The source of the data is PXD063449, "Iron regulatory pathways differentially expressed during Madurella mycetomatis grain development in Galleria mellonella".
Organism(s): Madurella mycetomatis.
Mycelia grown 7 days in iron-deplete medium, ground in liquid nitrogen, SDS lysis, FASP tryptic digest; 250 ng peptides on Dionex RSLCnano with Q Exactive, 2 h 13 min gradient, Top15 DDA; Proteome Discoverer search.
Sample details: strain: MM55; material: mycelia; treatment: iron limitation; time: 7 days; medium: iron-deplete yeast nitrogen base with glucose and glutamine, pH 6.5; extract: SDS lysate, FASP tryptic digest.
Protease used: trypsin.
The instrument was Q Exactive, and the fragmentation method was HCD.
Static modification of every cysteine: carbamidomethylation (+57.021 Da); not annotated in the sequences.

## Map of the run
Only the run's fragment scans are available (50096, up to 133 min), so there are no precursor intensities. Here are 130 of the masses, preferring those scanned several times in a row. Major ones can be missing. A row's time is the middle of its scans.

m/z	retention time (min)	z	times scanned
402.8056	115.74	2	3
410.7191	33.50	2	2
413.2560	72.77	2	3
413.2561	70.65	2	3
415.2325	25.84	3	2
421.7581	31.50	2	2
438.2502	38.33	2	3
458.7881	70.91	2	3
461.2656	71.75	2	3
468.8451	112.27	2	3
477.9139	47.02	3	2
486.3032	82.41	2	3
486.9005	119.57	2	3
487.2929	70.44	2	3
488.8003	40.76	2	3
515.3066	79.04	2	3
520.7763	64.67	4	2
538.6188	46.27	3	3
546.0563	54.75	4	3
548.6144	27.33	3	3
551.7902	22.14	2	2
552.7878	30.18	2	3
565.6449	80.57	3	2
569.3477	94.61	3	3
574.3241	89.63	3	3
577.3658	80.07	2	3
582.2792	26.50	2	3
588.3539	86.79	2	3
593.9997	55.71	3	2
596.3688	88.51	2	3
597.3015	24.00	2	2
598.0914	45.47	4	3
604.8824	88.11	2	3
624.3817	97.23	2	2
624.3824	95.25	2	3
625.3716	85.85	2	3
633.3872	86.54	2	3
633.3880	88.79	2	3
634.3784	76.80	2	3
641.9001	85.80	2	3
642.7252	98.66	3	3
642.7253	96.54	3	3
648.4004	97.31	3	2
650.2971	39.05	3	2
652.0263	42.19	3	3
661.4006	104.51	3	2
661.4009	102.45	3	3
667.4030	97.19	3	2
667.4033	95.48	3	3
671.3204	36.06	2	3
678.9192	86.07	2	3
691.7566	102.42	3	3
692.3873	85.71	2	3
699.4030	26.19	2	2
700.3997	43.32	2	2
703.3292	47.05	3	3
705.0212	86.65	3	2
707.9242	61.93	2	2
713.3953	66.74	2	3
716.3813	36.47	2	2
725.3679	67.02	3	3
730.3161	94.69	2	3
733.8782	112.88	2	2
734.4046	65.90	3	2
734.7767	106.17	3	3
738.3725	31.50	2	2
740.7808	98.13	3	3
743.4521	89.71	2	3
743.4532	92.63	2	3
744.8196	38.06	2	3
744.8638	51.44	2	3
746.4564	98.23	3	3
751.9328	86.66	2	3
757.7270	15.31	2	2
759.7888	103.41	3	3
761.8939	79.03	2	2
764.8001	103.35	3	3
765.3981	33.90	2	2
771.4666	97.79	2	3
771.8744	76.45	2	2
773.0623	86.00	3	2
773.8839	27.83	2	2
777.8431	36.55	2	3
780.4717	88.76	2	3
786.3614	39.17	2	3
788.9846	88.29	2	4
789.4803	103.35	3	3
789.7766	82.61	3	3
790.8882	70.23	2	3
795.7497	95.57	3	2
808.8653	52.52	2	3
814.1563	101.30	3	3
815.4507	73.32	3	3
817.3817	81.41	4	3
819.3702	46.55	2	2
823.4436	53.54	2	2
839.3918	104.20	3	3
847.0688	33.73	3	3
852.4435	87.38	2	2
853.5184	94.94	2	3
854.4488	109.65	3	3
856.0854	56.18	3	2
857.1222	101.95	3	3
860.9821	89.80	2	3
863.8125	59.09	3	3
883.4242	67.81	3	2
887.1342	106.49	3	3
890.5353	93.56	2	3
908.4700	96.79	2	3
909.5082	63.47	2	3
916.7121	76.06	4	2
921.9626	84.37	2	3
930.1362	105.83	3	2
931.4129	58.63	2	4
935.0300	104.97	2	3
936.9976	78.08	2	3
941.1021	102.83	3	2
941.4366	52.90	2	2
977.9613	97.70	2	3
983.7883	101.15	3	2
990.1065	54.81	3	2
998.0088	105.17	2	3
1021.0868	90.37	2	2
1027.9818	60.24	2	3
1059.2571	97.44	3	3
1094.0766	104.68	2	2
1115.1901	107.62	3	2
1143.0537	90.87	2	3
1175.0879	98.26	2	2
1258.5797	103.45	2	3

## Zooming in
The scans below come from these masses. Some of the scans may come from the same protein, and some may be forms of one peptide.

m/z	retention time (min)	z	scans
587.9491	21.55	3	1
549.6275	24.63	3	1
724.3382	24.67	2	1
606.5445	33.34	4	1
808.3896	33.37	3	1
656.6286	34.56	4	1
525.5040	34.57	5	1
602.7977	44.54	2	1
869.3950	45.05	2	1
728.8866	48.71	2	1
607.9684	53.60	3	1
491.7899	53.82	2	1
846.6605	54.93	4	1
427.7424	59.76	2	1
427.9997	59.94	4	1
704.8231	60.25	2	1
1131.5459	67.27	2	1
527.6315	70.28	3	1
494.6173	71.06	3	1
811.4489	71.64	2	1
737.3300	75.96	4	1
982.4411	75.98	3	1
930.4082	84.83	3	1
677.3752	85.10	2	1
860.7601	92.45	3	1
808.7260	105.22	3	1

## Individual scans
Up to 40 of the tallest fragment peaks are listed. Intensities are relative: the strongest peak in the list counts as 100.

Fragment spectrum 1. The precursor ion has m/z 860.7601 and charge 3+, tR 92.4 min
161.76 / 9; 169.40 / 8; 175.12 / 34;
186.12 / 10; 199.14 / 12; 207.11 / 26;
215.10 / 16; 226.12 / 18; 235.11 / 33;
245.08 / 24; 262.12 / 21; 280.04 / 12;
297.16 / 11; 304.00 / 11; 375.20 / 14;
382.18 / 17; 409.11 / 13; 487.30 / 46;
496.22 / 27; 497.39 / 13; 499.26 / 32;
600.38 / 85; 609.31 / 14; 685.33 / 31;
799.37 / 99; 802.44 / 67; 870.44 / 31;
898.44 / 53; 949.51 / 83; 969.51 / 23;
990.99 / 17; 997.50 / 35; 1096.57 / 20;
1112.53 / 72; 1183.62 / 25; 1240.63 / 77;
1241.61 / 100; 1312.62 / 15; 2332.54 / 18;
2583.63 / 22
Sequence: RNEVGENVVDEVGSFFSDIGGVVR
Reliability: almost certain, 99%
Also possible: none close
Peak annotations: 175.12 = y1 +R, 487.30 = y5, 600.38 = y6 +I, 802.44 = y8 +SD, 949.51 = y9 +F, 1096.57 = y10 +F, 1183.62 = y11 +S, 1240.63 = y12 +G, 499.26 = b4, 685.33 = b6 +GE, 799.37 = b7 +N, 898.44 = b8 +V, 997.50 = b9 +V, 1112.53 = b10 +D, 382.18 = b3-18, 870.44 = a8, 969.51 = a9, 199.14 = internal VV, 207.11 = internal SF-28, 215.10 = internal VD, 235.11 = internal SF, 245.08 = internal DE

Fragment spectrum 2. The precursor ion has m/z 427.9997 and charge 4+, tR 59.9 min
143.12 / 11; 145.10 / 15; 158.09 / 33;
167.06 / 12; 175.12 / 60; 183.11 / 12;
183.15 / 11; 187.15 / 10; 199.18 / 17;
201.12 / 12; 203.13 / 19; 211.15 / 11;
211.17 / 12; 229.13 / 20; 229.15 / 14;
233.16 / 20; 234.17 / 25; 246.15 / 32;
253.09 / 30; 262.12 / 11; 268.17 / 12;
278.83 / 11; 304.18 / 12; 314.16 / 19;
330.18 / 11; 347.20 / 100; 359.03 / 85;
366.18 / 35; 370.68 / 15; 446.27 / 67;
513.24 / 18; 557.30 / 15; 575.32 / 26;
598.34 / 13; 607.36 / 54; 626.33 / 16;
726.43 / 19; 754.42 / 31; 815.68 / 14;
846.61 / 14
Sequence: KIDLHFPLGLEVTAR
Reliability: almost certain, 99%
Also possible: none close
Peak annotations: 175.12 = y1 +R, 246.15 = y2 +A, 347.20 = y3 +T, 446.27 = y4 +V, 575.32 = y5 +E, 607.36 = b5, 304.18 = b5(2+), 754.42 = b6 +F, 158.09 = y1-17, 229.13 = y2-17, 330.18 = y3-17, 557.30 = y5-18, 726.43 = a6, 183.11 = internal VT-18, 201.12 = internal VT, 268.17 = internal PLG, 366.18 = internal DLH, 513.24 = internal DLHF

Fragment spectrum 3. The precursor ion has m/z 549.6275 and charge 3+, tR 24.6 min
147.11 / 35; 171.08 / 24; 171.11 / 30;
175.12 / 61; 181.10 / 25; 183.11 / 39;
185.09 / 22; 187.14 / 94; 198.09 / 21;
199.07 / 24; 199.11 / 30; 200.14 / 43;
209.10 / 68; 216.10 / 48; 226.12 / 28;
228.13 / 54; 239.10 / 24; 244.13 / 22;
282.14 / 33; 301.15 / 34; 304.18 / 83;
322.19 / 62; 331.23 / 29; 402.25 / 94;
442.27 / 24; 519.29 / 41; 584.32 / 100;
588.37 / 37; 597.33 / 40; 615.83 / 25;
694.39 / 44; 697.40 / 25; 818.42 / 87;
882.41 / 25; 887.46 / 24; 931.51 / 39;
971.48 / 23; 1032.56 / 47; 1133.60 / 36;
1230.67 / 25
Sequence: INTSPTTIDDKEALK via the M+1 peak
Reliability: almost certain, 99%
Also possible: none close
Peak annotations: 147.11 = y1 +K, 331.23 = y3 +AL, 588.37 = y5 +KE, 818.42 = y7 +DD, 931.51 = y8 +I, 1032.56 = y9 +T, 1133.60 = y10 +T, 1230.67 = y11 +P, 615.83 = y11(2+), 228.13 = b2 +IN, 442.27 = y4-18, 200.14 = a2

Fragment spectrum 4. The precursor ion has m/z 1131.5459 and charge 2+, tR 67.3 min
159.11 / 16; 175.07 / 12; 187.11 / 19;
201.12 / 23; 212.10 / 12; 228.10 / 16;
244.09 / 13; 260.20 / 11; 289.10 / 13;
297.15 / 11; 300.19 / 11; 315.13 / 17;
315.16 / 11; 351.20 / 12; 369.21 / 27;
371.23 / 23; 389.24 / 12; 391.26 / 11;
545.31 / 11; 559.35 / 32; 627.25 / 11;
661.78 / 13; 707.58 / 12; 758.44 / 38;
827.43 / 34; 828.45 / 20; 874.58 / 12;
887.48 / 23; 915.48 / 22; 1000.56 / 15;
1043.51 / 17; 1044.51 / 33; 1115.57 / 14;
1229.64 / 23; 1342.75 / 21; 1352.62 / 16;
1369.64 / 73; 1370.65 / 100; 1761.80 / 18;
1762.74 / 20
Sequence: ASSSAN[+0.9840]GVMNINDLEAQGIELK
Reliability: more likely than not, 75%
Also possible: ASSSANGVMN[+0.9840]INDLEAQGIELK (less likely, 10%)
Peak annotations (first sequence): 260.20 = y2 +LK, 389.24 = y3 +E, 559.35 = y5 +GI, 758.44 = y7 +AQ, 887.48 = y8 +E, 1000.56 = y9 +L, 1115.57 = y10 +D, 1229.64 = y11 +N, 1342.75 = y12 +I, 371.23 = y3-18, 1043.51 = y20-18(2+), 228.10 = b3-18, 315.13 = b4-18, 244.09 = internal AN[+0.9840]G

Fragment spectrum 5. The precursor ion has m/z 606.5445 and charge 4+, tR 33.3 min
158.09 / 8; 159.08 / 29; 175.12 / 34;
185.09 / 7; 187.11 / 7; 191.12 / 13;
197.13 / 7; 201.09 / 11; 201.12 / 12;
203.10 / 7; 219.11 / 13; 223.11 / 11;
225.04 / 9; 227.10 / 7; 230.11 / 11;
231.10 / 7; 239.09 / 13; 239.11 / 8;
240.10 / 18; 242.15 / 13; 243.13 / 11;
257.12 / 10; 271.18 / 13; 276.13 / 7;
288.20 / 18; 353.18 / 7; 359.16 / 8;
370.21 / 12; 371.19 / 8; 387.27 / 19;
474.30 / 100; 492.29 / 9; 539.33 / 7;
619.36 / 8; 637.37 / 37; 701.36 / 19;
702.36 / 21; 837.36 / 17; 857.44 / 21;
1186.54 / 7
Sequence: SAAEEKDKEGPETEGDLYSVIR
Reliability: highly likely, 90%
Also possible: none close
Peak annotations: 175.12 = y1 +R, 288.20 = y2 +I, 387.27 = y3 +V, 474.30 = y4 +S, 637.37 = y5 +Y, 159.08 = b2 +SA, 230.11 = b3 +A, 359.16 = b4 +E, 837.36 = b16(2+), 158.09 = y1-17, 271.18 = y2-17, 619.36 = y5-18, 187.11 = internal SV, 201.09 = internal AE, 203.10 = internal ET-28, 227.10 = internal PE, 231.10 = internal ET

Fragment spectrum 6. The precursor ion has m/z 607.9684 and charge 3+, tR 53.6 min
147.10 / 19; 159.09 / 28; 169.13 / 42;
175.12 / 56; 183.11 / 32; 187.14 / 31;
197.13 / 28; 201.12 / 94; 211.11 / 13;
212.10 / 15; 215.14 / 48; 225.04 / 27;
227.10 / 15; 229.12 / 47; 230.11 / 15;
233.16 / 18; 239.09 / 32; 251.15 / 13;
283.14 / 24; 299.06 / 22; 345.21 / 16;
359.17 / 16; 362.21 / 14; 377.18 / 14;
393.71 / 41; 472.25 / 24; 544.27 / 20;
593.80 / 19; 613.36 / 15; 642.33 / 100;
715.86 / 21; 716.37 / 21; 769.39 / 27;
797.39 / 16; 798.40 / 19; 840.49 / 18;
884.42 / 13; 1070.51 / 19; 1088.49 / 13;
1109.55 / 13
Sequence: EVYFPVWDASRPAER
Reliability: almost certain, 99%
Also possible: none close
Peak annotations: 175.12 = y1 +R, 472.25 = y4 +PAE, 393.71 = y7(2+) +ASR, 544.27 = y9(2+) +WD, 593.80 = y10(2+) +V, 642.33 = y11(2+) +P, 715.86 = y12(2+) +F, 797.39 = y13(2+) +Y, 229.12 = b2 +EV, 769.39 = y7-17, 884.42 = y8-17, 1070.51 = y9-17, 211.11 = b2-18, 201.12 = a2, 169.13 = internal PV-28, 197.13 = internal PV, 159.09 = Imm-W, 716.37 = y12(2+) isotope

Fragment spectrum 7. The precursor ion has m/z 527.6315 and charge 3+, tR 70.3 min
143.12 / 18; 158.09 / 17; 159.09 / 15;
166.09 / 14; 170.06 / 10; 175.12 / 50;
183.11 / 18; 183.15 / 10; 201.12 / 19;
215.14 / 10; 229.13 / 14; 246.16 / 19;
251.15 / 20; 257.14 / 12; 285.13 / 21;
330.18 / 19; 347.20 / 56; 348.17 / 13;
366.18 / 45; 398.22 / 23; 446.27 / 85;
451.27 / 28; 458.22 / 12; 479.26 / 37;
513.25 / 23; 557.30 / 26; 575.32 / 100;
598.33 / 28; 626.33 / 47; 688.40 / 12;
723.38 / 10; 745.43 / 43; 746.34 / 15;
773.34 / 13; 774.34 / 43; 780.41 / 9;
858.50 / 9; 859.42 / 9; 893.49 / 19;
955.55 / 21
Against scan 2, this peptide measures about 128.10 Da lighter. Recurring here: that scan's y1, y2, y3, y4 and y5. Shifted by that mass: scan 2's b5 to 479.26 (b4 here), b6 to 626.33 (b5 here).
Sequence: IDLHFPLGLEVTAR
Reliability: highly likely, 90%
Also possible: IDHLFPLGLEVTAR (less likely, 5%)
The order of two neighbouring residues is in doubt.
Peak annotations (first sequence): 175.12 = y1 +R, 246.16 = y2 +A, 347.20 = y3 +T, 446.27 = y4 +V, 575.32 = y5 +E, 688.40 = y6 +L, 745.43 = y7 +G, 858.50 = y8 +L, 955.55 = y9 +P, 479.26 = b4, 626.33 = b5 +F, 723.38 = b6 +P, 893.49 = b8 +LG, 158.09 = y1-17, 229.13 = y2-17, 330.18 = y3-17, 557.30 = y5-18, 201.12 = a2, 451.27 = a4, 598.33 = a5, 251.15 = internal LH, 257.14 = internal HF-28, 285.13 = internal HF, 366.18 = internal DLH, 398.22 = internal LHF, 513.25 = internal DLHF

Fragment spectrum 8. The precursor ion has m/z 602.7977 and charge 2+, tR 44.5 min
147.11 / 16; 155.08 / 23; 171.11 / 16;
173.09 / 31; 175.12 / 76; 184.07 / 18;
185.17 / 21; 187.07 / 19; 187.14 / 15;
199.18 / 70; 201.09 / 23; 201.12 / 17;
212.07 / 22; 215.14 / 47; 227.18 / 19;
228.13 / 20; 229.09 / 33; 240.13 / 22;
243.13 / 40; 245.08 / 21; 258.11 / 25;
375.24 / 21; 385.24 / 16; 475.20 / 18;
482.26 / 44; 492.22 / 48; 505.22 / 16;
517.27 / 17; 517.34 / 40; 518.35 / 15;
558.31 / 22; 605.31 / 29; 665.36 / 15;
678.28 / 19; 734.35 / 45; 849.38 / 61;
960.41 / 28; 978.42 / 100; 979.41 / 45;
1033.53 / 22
Sequence: LLEDEIMGER
Reliability: almost certain, 99%
Also possible: none close
Peak annotations: 175.12 = y1 +R, 492.22 = y4 +MGE, 605.31 = y5 +I, 734.35 = y6 +E, 849.38 = y7 +D, 978.42 = y8 +E, 227.18 = b2 +LL, 475.20 = y4-17, 960.41 = y8-18, 199.18 = a2, 187.07 = internal GE, 215.14 = internal LE-28, 243.13 = internal LE, 245.08 = internal ED

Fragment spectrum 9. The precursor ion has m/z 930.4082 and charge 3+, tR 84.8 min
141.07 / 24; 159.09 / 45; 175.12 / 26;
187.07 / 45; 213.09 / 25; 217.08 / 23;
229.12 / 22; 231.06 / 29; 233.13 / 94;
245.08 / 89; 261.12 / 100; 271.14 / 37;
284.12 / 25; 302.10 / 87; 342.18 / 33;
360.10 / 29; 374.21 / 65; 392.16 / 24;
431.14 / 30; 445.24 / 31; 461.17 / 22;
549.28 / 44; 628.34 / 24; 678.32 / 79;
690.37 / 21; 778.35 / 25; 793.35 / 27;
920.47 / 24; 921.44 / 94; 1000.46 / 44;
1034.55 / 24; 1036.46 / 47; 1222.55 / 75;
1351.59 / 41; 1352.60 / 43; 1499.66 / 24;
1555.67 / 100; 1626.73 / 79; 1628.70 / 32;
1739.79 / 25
Sequence: ADDELDMPYLAGFEWDKDESWTR
Reliability: almost certain, 99%
Also possible: none close
Peak annotations: 175.12 = y1 +R, 549.28 = y4 +SWT, 678.32 = y5 +E, 793.35 = y6 +D, 921.44 = y7 +K, 1036.46 = y8 +D, 1222.55 = y9 +W, 1351.59 = y10 +E, 1555.67 = y12 +GF, 778.35 = y12(2+), 1626.73 = y13 +A, 1739.79 = y14 +L, 1000.46 = y16(2+) +PY, 187.07 = b2 +AD, 302.10 = b3 +D, 431.14 = b4 +E, 217.08 = internal ES, 229.12 = internal LD, 231.06 = internal DD, 233.13 = internal PY-28, 245.08 = internal DE, 261.12 = internal PY, 360.10 = internal DDE, 374.21 = internal PYL, 392.16 = internal MPY, 445.24 = internal PYLA, 159.09 = Imm-W, 1352.60 = y10 isotope

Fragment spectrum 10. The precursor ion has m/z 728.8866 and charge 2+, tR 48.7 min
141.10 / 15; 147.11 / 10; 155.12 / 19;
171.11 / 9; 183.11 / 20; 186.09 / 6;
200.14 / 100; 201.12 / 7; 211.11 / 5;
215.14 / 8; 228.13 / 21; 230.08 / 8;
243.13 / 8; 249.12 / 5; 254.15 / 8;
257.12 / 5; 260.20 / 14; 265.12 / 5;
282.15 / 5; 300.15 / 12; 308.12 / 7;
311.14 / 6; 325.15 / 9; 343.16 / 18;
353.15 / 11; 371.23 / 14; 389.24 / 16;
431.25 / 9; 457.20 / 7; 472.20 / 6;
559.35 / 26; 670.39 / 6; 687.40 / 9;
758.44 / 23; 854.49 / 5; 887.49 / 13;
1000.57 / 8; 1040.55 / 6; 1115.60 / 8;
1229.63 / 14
Sequence: NINDLEAQGIELK
Reliability: almost certain, 99%
Also possible: none close
Peak annotations: 147.11 = y1 +K, 260.20 = y2 +L, 389.24 = y3 +E, 559.35 = y5 +GI, 687.40 = y6 +Q, 758.44 = y7 +A, 887.49 = y8 +E, 1000.57 = y9 +L, 1115.60 = y10 +D, 1229.63 = y11 +N, 228.13 = b2 +NI, 457.20 = b4 +ND, 371.23 = y3-18, 211.11 = b2-17, 325.15 = b3-17, 200.14 = a2, 171.11 = internal GI, 186.09 = internal QG, 215.14 = internal LE-28, 230.08 = internal ND, 243.13 = internal LE, 257.12 = internal AQG, 282.15 = internal GIE-18, 300.15 = internal GIE, 343.16 = internal IND, 472.20 = internal NDLE

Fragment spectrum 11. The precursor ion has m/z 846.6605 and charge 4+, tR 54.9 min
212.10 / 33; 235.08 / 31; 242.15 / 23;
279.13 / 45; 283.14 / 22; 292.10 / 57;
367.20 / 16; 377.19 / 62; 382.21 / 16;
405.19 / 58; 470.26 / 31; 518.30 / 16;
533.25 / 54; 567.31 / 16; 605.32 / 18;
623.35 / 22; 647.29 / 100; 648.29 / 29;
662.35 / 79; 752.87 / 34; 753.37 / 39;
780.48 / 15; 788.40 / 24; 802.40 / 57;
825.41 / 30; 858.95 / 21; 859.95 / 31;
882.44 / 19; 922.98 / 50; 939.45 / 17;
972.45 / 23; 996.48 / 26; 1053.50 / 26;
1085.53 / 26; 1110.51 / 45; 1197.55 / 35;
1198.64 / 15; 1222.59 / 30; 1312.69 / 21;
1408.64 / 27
Sequence: unknown

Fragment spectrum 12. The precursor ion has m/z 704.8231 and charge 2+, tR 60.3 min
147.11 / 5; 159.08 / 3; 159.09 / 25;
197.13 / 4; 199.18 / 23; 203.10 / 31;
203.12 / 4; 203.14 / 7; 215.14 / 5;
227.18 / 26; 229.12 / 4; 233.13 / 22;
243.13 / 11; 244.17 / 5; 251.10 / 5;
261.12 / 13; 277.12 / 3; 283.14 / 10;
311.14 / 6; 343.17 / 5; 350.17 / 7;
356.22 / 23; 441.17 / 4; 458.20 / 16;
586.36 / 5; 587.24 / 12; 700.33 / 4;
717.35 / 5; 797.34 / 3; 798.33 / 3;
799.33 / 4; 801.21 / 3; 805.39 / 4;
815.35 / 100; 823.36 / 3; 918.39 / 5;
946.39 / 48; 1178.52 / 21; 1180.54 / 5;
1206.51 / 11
Sequence: RADDELDMPYLA
Reliability: almost certain, 99%
Also possible: none close
Peak annotations: 203.14 = y2 +LA, 343.17 = b3 +RAD, 458.20 = b4 +D, 587.24 = b5 +E, 700.33 = b6 +L, 815.35 = b7 +D, 946.39 = b8 +M, 1206.51 = b10 +PY, 441.17 = b4-17, 797.34 = b7-18, 798.33 = b7-17, 918.39 = a8, 1178.52 = a10, 215.14 = internal EL-28, 229.12 = internal LD, 233.13 = internal PY-28, 243.13 = internal EL, 261.12 = internal PY

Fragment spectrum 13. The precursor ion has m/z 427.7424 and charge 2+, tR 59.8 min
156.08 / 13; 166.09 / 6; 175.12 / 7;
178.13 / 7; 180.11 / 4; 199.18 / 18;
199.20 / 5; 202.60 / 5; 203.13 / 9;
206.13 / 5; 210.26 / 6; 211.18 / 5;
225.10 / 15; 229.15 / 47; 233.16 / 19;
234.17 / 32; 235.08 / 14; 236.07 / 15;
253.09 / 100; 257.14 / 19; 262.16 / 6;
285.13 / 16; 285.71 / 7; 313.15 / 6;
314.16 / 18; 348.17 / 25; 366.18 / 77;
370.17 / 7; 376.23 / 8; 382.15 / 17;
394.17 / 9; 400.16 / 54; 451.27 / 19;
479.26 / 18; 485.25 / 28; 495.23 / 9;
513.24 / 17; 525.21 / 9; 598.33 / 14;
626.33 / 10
Sequence: unknown

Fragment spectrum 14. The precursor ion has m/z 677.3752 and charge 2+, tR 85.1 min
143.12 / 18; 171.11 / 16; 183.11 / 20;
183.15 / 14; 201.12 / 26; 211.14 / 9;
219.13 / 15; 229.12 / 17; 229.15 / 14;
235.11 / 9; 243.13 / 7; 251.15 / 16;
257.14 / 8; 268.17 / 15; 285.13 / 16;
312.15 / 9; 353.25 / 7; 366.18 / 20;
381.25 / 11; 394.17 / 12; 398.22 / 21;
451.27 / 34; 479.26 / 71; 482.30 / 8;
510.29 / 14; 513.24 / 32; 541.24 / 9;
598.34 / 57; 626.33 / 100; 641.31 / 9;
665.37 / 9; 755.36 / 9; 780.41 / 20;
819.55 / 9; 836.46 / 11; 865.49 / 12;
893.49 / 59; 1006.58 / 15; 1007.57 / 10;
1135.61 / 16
Compared with scan 7, the neutral mass is about 227.14 Da lighter. Shared peaks include that scan's b4, b5 and b8. Moved by the same mass: scan 7's y4 to 219.13 (y2 here).
Sequence: IDLHFPLGLEVT
Reliability: almost certain, 99%
Also possible: none close
Peak annotations: 219.13 = y2 +VT, 229.12 = b2 +ID, 479.26 = b4 +LH, 626.33 = b5 +F, 836.46 = b7 +PL, 893.49 = b8 +G, 1006.58 = b9 +L, 1135.61 = b10 +E, 201.12 = a2, 598.34 = a5, 865.49 = a8, 143.12 = internal LG-28, 171.11 = internal LG, 183.15 = internal PL-28, 211.14 = internal PL, 243.13 = internal LE, 251.15 = internal LH, 257.14 = internal HF-28, 268.17 = internal PLG, 285.13 = internal HF, 366.18 = internal DLH, 381.25 = internal PLGL, 398.22 = internal LHF, 510.29 = internal PLGLE, 513.24 = internal DLHF

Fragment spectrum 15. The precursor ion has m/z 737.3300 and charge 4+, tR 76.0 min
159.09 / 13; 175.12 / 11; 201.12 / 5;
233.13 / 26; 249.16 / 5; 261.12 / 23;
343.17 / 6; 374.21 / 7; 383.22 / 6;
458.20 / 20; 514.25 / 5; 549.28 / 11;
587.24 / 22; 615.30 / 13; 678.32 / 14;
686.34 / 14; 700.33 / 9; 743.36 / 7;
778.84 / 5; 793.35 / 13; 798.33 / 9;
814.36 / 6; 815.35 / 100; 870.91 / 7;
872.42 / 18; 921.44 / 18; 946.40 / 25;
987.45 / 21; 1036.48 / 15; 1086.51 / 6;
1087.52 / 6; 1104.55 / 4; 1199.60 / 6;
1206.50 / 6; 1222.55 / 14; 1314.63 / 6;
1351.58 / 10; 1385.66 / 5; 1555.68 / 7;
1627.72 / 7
Sequence: RADDELDMPYLAGFEWDKDESWTR via the M+1 peak
Reliability: almost certain, 99%
Also possible: none close
Peak annotations: 175.12 = y1 +R, 549.28 = y4 +SWT, 678.32 = y5 +E, 793.35 = y6 +D, 921.44 = y7 +K, 1036.48 = y8 +D, 1222.55 = y9 +W, 1351.58 = y10 +E, 1555.68 = y12 +GF, 343.17 = b3 +RAD, 458.20 = b4 +D, 587.24 = b5 +E, 700.33 = b6 +L, 815.35 = b7 +D, 946.40 = b8 +M, 1206.50 = b10 +PY, 798.33 = b7-17, 233.13 = internal PY-28, 261.12 = internal PY, 374.21 = internal PYL, 159.09 = Imm-W

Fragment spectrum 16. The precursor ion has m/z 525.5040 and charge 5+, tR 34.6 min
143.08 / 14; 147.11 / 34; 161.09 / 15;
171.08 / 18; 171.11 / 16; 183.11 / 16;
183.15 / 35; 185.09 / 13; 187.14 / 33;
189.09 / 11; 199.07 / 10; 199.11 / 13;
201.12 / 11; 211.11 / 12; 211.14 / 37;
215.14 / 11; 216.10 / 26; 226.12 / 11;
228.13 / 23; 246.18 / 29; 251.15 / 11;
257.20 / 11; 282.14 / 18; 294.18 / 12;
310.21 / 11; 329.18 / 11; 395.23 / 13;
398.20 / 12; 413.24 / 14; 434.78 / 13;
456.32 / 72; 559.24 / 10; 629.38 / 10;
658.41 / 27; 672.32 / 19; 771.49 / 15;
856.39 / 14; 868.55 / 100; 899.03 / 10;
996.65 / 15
Sequence: INTSPTTIDDKEALKKPLTTPLVK
Reliability: highly likely, 90%
Also possible: none close
Peak annotations: 147.11 = y1 +K, 246.18 = y2 +V, 456.32 = y4 +PL, 658.41 = y6 +TT, 771.49 = y7 +L, 868.55 = y8 +P, 434.78 = y8(2+), 996.65 = y9 +K, 228.13 = b2 +IN, 329.18 = b3 +T, 211.11 = b2-17, 398.20 = b4-18, 161.09 = internal TS-28, 171.08 = internal TS-18, 171.11 = internal PT-28, 183.15 = internal PL-28, 185.09 = internal SP, 187.14 = internal TI-28, 189.09 = internal TS, 199.11 = internal PT, 211.14 = internal PL, 215.14 = internal TI, 216.10 = internal NT, 257.20 = internal KK, 310.21 = internal PLV, 413.24 = internal PTTI

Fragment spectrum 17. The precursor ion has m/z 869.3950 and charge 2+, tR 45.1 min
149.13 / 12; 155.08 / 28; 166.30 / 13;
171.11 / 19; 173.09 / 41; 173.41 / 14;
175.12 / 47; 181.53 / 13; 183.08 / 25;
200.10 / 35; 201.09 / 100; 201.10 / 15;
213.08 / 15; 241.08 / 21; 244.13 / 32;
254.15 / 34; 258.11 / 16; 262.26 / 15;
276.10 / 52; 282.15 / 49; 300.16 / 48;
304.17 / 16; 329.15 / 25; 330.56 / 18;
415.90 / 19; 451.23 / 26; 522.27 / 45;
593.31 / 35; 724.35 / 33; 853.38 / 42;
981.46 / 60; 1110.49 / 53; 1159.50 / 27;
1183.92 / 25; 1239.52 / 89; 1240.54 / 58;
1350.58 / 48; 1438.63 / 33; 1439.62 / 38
Sequence: EAVAQEEQEMAAFER
Reliability: almost certain, 99%
Also possible: none close
Peak annotations: 175.12 = y1 +R, 451.23 = y3 +FE, 522.27 = y4 +A, 593.31 = y5 +A, 724.35 = y6 +M, 853.38 = y7 +E, 981.46 = y8 +Q, 1110.49 = y9 +E, 1239.52 = y10 +E, 1438.63 = y12 +AQ, 201.09 = b2 +EA, 300.16 = b3 +V, 1350.58 = y11-17, 183.08 = b2-18, 282.15 = b3-18, 173.09 = a2, 171.11 = internal AV, 200.10 = internal AQ, 258.11 = internal QE, 329.15 = internal AQE, 1439.62 = y12 isotope

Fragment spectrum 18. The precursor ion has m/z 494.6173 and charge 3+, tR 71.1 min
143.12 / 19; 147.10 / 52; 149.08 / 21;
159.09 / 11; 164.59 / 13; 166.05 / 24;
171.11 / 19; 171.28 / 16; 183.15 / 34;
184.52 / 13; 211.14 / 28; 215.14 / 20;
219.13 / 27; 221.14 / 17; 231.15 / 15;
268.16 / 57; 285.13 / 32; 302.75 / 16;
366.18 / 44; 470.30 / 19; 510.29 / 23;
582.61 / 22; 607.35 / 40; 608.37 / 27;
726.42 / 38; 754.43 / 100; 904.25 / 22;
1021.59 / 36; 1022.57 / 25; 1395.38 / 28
Against scan 14, the neutral mass is about 128.09 Da heavier. Shared peaks include scan 14's y2. Moved by the same mass: scan 14's b4 to 607.35 (b5 here), b5 to 754.43 (b6 here), b8 to 1021.59 (b9 here).
Sequence: KIDLHFPLGLEVT
Reliability: highly likely, 90%
Also possible: none close
Peak annotations: 219.13 = y2 +VT, 470.30 = b4, 607.35 = b5 +H, 754.43 = b6 +F, 1021.59 = b9 +PLG, 268.16 = internal PLG, 366.18 = internal DLH, 510.29 = internal PLGLE

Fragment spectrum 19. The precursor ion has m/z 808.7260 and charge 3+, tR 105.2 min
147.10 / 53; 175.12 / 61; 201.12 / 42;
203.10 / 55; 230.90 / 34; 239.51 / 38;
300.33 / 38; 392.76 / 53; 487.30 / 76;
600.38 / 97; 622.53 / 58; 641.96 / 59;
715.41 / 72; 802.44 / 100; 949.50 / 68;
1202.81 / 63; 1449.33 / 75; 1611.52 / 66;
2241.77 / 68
Against scan 1, the neutral mass is about 156.10 Da lighter. The peaks in common include scan 1's y1, y5, y6, y8 and y9.
Sequence: NEVGENVVDEVGSFFSDIGGVVR
Reliability: highly likely, 90%
Also possible: none close
Peak annotations: 175.12 = y1 +R, 487.30 = y5, 600.38 = y6 +I, 715.41 = y7 +D, 802.44 = y8 +S, 949.50 = y9 +F

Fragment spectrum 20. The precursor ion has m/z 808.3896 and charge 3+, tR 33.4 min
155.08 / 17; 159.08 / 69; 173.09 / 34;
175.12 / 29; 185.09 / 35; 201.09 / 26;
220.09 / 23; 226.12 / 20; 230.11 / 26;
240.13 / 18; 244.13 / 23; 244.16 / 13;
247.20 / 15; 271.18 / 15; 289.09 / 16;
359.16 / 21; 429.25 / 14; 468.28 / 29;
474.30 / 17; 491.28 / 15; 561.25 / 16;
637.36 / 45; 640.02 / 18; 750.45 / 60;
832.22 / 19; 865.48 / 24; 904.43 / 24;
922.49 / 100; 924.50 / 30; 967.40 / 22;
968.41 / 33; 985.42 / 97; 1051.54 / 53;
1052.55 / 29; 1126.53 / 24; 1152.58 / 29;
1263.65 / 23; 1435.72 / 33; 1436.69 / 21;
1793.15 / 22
Same neutral mass as scan 5, at another charge and at about the same time. The peaks in common include that scan's b2, b3, b4, y1, y4 and y5.
Sequence: SAAEEKDKEGPETEGDLYSVIR
Reliability: almost certain, 99%
Also possible: none close
Peak annotations: 175.12 = y1 +R, 474.30 = y4 +SVI, 637.36 = y5 +Y, 750.45 = y6 +L, 865.48 = y7 +D, 922.49 = y8 +G, 1051.54 = y9 +E, 1152.58 = y10 +T, 1435.72 = y13 +GPE, 904.43 = y16(2+) +DKE, 159.08 = b2 +SA, 230.11 = b3 +A, 359.16 = b4 +E, 271.18 = y2-17, 155.08 = internal GP, 173.09 = internal AE-28, 201.09 = internal AE, 244.13 = internal KD

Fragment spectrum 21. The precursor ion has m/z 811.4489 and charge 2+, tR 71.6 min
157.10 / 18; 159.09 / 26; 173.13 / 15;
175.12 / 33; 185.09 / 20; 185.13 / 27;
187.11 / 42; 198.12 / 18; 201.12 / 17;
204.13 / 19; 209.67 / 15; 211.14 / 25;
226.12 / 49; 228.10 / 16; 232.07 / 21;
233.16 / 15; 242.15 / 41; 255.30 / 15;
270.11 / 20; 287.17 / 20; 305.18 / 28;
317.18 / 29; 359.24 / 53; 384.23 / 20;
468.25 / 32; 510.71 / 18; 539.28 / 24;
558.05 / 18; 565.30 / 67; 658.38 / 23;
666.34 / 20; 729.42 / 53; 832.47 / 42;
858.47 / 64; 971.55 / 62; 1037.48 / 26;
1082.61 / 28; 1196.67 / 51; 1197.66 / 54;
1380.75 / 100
Sequence: LQPSPQLEAALDALR
Reliability: almost certain, 99%
Also possible: none close
Peak annotations: 175.12 = y1 +R, 359.24 = y3 +AL, 658.38 = y6 +ALD, 729.42 = y7 +A, 858.47 = y8 +E, 971.55 = y9 +L, 1196.67 = y11 +PQ, 1380.75 = y13 +PS, 242.15 = b2 +LQ, 468.25 = internal PQLE, 539.28 = internal PQLEA, 1197.66 = y11 isotope

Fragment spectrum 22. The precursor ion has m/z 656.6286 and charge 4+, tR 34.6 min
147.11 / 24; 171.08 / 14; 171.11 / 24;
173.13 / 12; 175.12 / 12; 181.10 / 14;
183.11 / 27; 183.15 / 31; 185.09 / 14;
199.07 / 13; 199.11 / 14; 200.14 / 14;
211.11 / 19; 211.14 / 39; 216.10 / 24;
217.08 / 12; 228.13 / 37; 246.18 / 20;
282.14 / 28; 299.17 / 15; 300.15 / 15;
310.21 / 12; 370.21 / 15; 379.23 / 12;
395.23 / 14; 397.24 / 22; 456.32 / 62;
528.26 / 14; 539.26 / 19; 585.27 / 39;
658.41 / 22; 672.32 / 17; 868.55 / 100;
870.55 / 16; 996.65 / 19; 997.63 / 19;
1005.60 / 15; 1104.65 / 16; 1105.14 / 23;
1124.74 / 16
The same neutral mass as scan 16, at another charge and at about the same time. Shared peaks include that scan's b2, y1, y2, y4, y6, y8 and y9.
Sequence: INTSPTTIDDKEALKKPLTTPLVK
Reliability: highly likely, 90%
Also possible: none close
Peak annotations: 147.11 = y1 +K, 246.18 = y2 +V, 456.32 = y4 +PL, 658.41 = y6 +TT, 868.55 = y8 +PL, 996.65 = y9 +K, 1124.74 = y10 +K, 1005.60 = y18(2+), 1104.65 = y20(2+) +PT, 228.13 = b2 +IN, 211.11 = b2-17, 200.14 = a2, 171.11 = internal PT-28, 181.10 = internal PT-18, 183.15 = internal PL-28, 185.09 = internal SP, 199.11 = internal PT, 211.14 = internal PL, 216.10 = internal NT, 282.14 = internal PTT-18, 300.15 = internal PTT, 310.21 = internal PLV, 528.26 = internal PTTID

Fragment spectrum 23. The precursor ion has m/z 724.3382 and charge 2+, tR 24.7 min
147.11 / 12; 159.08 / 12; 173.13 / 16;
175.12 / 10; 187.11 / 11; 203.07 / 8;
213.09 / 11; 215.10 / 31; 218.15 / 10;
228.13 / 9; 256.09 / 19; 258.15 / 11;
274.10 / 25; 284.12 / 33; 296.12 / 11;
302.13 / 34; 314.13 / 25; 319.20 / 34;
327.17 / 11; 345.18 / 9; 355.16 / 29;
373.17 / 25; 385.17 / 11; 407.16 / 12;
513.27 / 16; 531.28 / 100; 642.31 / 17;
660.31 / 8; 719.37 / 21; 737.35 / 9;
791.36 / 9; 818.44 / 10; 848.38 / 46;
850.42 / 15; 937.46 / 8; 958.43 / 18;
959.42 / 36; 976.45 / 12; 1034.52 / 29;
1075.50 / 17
Sequence: VDSAVQGMEPDTAK
Reliability: almost certain, 99%
Also possible: none close
Peak annotations: 147.11 = y1 +K, 218.15 = y2 +A, 319.20 = y3 +T, 531.28 = y5 +PD, 660.31 = y6 +E, 791.36 = y7 +M, 848.38 = y8 +G, 976.45 = y9 +Q, 1075.50 = y10 +V, 215.10 = b2 +VD, 302.13 = b3 +S, 373.17 = b4 +A, 513.27 = y5-18, 642.31 = y6-18, 958.43 = y9-18, 959.42 = y9-17, 284.12 = b3-18, 355.16 = b4-18, 187.11 = a2, 345.18 = a4, 159.08 = internal SA, 203.07 = internal DS, 213.09 = internal PD, 228.13 = internal VQ, 256.09 = internal DSA-18, 258.15 = internal SAV, 274.10 = internal DSA, 296.12 = internal PDT-18, 314.13 = internal PDT, 385.17 = internal PDTA

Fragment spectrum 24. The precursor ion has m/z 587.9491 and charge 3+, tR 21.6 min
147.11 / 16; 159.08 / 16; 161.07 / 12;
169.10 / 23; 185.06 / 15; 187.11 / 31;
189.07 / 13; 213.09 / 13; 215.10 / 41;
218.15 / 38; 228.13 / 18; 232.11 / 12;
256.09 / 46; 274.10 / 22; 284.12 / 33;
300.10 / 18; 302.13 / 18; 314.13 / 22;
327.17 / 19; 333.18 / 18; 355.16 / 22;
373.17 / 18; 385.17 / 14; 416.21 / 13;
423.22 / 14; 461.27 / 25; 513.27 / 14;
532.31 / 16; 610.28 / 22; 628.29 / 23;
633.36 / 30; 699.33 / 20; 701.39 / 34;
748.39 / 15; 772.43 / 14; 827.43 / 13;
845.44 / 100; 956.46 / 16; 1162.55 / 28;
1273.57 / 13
Against scan 23, the neutral mass is about 314.16 Da heavier. Shared peaks include that scan's b2, b3, b4, y1 and y2. Shifted by that mass: scan 23's y3 to 633.36 (y6 here), y5 to 845.44 (y8 here), y8 to 1162.55 (y11 here).
Sequence: VDSAVQGMEPDTAKDAK
Reliability: almost certain, 99%
Also possible: none close
Peak annotations: 147.11 = y1 +K, 218.15 = y2 +A, 333.18 = y3 +D, 461.27 = y4 +K, 532.31 = y5 +A, 633.36 = y6 +T, 748.39 = y7 +D, 845.44 = y8 +P, 423.22 = y8(2+), 1162.55 = y11 +GME, 215.10 = b2 +VD, 302.13 = b3 +S, 373.17 = b4 +A, 827.43 = y8-18, 956.46 = y9-18, 1273.57 = y12-17, 284.12 = b3-18, 355.16 = b4-18, 187.11 = a2, 159.08 = internal SA, 161.07 = internal GM-28, 189.07 = internal GM, 213.09 = internal PD, 228.13 = internal VQ, 256.09 = internal DSA-18, 274.10 = internal DSA, 314.13 = internal PDT, 385.17 = internal PDTA, 416.21 = internal DTAK

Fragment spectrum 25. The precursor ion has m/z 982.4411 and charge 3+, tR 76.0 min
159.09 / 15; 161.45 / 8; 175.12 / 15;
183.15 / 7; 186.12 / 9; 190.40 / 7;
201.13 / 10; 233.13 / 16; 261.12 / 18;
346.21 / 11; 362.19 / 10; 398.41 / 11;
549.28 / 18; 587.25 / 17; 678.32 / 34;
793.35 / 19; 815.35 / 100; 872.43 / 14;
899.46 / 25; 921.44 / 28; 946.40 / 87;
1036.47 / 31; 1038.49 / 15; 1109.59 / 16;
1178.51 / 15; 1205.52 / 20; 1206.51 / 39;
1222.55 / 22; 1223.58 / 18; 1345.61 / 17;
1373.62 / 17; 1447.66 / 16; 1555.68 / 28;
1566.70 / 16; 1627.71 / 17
Compared with scan 9, the neutral mass is about 156.10 Da heavier. The peaks in common include that scan's y1, y4, y5, y6, y7, y8, y9 and y12. Moved by the same mass: that scan's b4 to 587.25 (b5 here).
Sequence: RADDELDMPYLAGFEWDKDESWTR
Reliability: almost certain, 99%
Also possible: none close
Peak annotations: 175.12 = y1 +R, 549.28 = y4 +SWT, 678.32 = y5 +E, 793.35 = y6 +D, 921.44 = y7 +K, 1036.47 = y8 +D, 1222.55 = y9 +W, 1555.68 = y12 +GFE, 587.25 = b5, 815.35 = b7 +LD, 946.40 = b8 +M, 1206.51 = b10 +PY, 1447.66 = b13 +LAG, 1205.52 = y9-17, 1373.62 = b12-17, 1178.51 = a10, 233.13 = internal PY-28, 261.12 = internal PY, 159.09 = Imm-W

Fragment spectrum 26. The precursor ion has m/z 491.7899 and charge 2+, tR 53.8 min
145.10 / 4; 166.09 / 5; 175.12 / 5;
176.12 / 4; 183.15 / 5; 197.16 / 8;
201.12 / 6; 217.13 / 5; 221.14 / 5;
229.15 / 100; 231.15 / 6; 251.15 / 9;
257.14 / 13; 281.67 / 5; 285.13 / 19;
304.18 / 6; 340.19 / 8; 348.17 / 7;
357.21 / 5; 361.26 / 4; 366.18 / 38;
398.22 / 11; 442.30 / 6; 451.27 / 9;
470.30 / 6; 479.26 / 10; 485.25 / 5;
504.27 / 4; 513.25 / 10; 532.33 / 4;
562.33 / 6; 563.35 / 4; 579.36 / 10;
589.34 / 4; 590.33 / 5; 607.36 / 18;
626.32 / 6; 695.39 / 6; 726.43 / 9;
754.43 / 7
Relative to scan 18, the neutral mass is about 499.26 Da lighter. Shared peaks include scan 18's b4, b5 and b6.
Sequence: KIDLHFPL
Reliability: highly likely, 90%
Also possible: none close
Peak annotations: 229.15 = y2 +PL, 357.21 = b3 +KID, 470.30 = b4 +L, 607.36 = b5 +H, 304.18 = b5(2+), 754.43 = b6 +F, 340.19 = b3-17, 589.34 = b5-18, 590.33 = b5-17, 442.30 = a4, 579.36 = a5, 366.18 = internal DLH, 398.22 = internal LHF, 479.26 = internal IDLH, 513.25 = internal DLHF

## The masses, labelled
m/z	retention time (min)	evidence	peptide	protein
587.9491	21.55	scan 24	VDSAVQGMEPDTAKDAK	DUF6699 domain-containing protein (A0A175VVU3)
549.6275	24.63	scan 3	INTSPTTIDDKEALK via the M+1 peak	DUF6699 domain-containing protein (A0A175VVU3)
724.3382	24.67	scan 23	VDSAVQGMEPDTAK	DUF6699 domain-containing protein (A0A175VVU3)
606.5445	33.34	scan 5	SAAEEKDKEGPETEGDLYSVIR	Uncharacterized protein (A0A175VUV0)
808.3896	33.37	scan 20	SAAEEKDKEGPETEGDLYSVIR	Uncharacterized protein (A0A175VUV0)
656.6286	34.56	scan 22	INTSPTTIDDKEALKKPLTTPLVK	DUF6699 domain-containing protein (A0A175VVU3)
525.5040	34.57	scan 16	INTSPTTIDDKEALKKPLTTPLVK	DUF6699 domain-containing protein (A0A175VVU3)
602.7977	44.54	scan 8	LLEDEIMGER	Uncharacterized protein (A0A175VUV0)
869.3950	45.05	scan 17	EAVAQEEQEMAAFER	Uncharacterized protein (A0A175VUV0)
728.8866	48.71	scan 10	NINDLEAQGIELK	DUF6699 domain-containing protein (A0A175VVU3)
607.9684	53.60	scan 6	EVYFPVWDASRPAER	Uncharacterized protein (A0A175VUV0)
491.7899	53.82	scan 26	KIDLHFPL	DUF6699 domain-containing protein (A0A175VVU3)
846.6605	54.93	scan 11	unknown	-
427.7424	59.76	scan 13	unknown	-
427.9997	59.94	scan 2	KIDLHFPLGLEVTAR	DUF6699 domain-containing protein (A0A175VVU3)
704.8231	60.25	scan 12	RADDELDMPYLA	DUF6699 domain-containing protein (A0A175VVU3)
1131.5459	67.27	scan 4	ASSSAN[+0.9840]GVMNINDLEAQGIELK (uncertain)	DUF6699 domain-containing protein (A0A175VVU3)
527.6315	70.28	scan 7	IDLHFPLGLEVTAR	DUF6699 domain-containing protein (A0A175VVU3)
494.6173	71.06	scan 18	KIDLHFPLGLEVT	DUF6699 domain-containing protein (A0A175VVU3)
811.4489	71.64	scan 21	LQPSPQLEAALDALR	Uncharacterized protein (A0A175VUV0)
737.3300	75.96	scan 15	RADDELDMPYLAGFEWDKDESWTR via the M+1 peak	DUF6699 domain-containing protein (A0A175VVU3)
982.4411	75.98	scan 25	RADDELDMPYLAGFEWDKDESWTR	DUF6699 domain-containing protein (A0A175VVU3)
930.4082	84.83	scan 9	ADDELDMPYLAGFEWDKDESWTR	DUF6699 domain-containing protein (A0A175VVU3)
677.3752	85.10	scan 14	IDLHFPLGLEVT	DUF6699 domain-containing protein (A0A175VVU3)
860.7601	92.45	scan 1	RNEVGENVVDEVGSFFSDIGGVVR	Uncharacterized protein (A0A175VUV0)
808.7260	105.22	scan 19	NEVGENVVDEVGSFFSDIGGVVR	Uncharacterized protein (A0A175VUV0)

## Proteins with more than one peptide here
- Scans 1, 5, 6, 8, 17, 19, 20 and 21: 7 peptides of Uncharacterized protein (MMYC01_208670, A0A175VUV0). These scans cover residues 94-108, 232-246, 261-275, 281-304, 309-318 and 328-349 of its 481 residues.
- Scans 2, 3, 4, 7, 9, 10, 12, 14, 15, 16, 18, 22, 23, 24, 25 and 26: 14 peptides of DUF6699 domain-containing protein (MMYC01_206464, A0A175VVU3). These scans cover residues 8-24, 28-49, 61-99 and 120-143 of its 167 residues.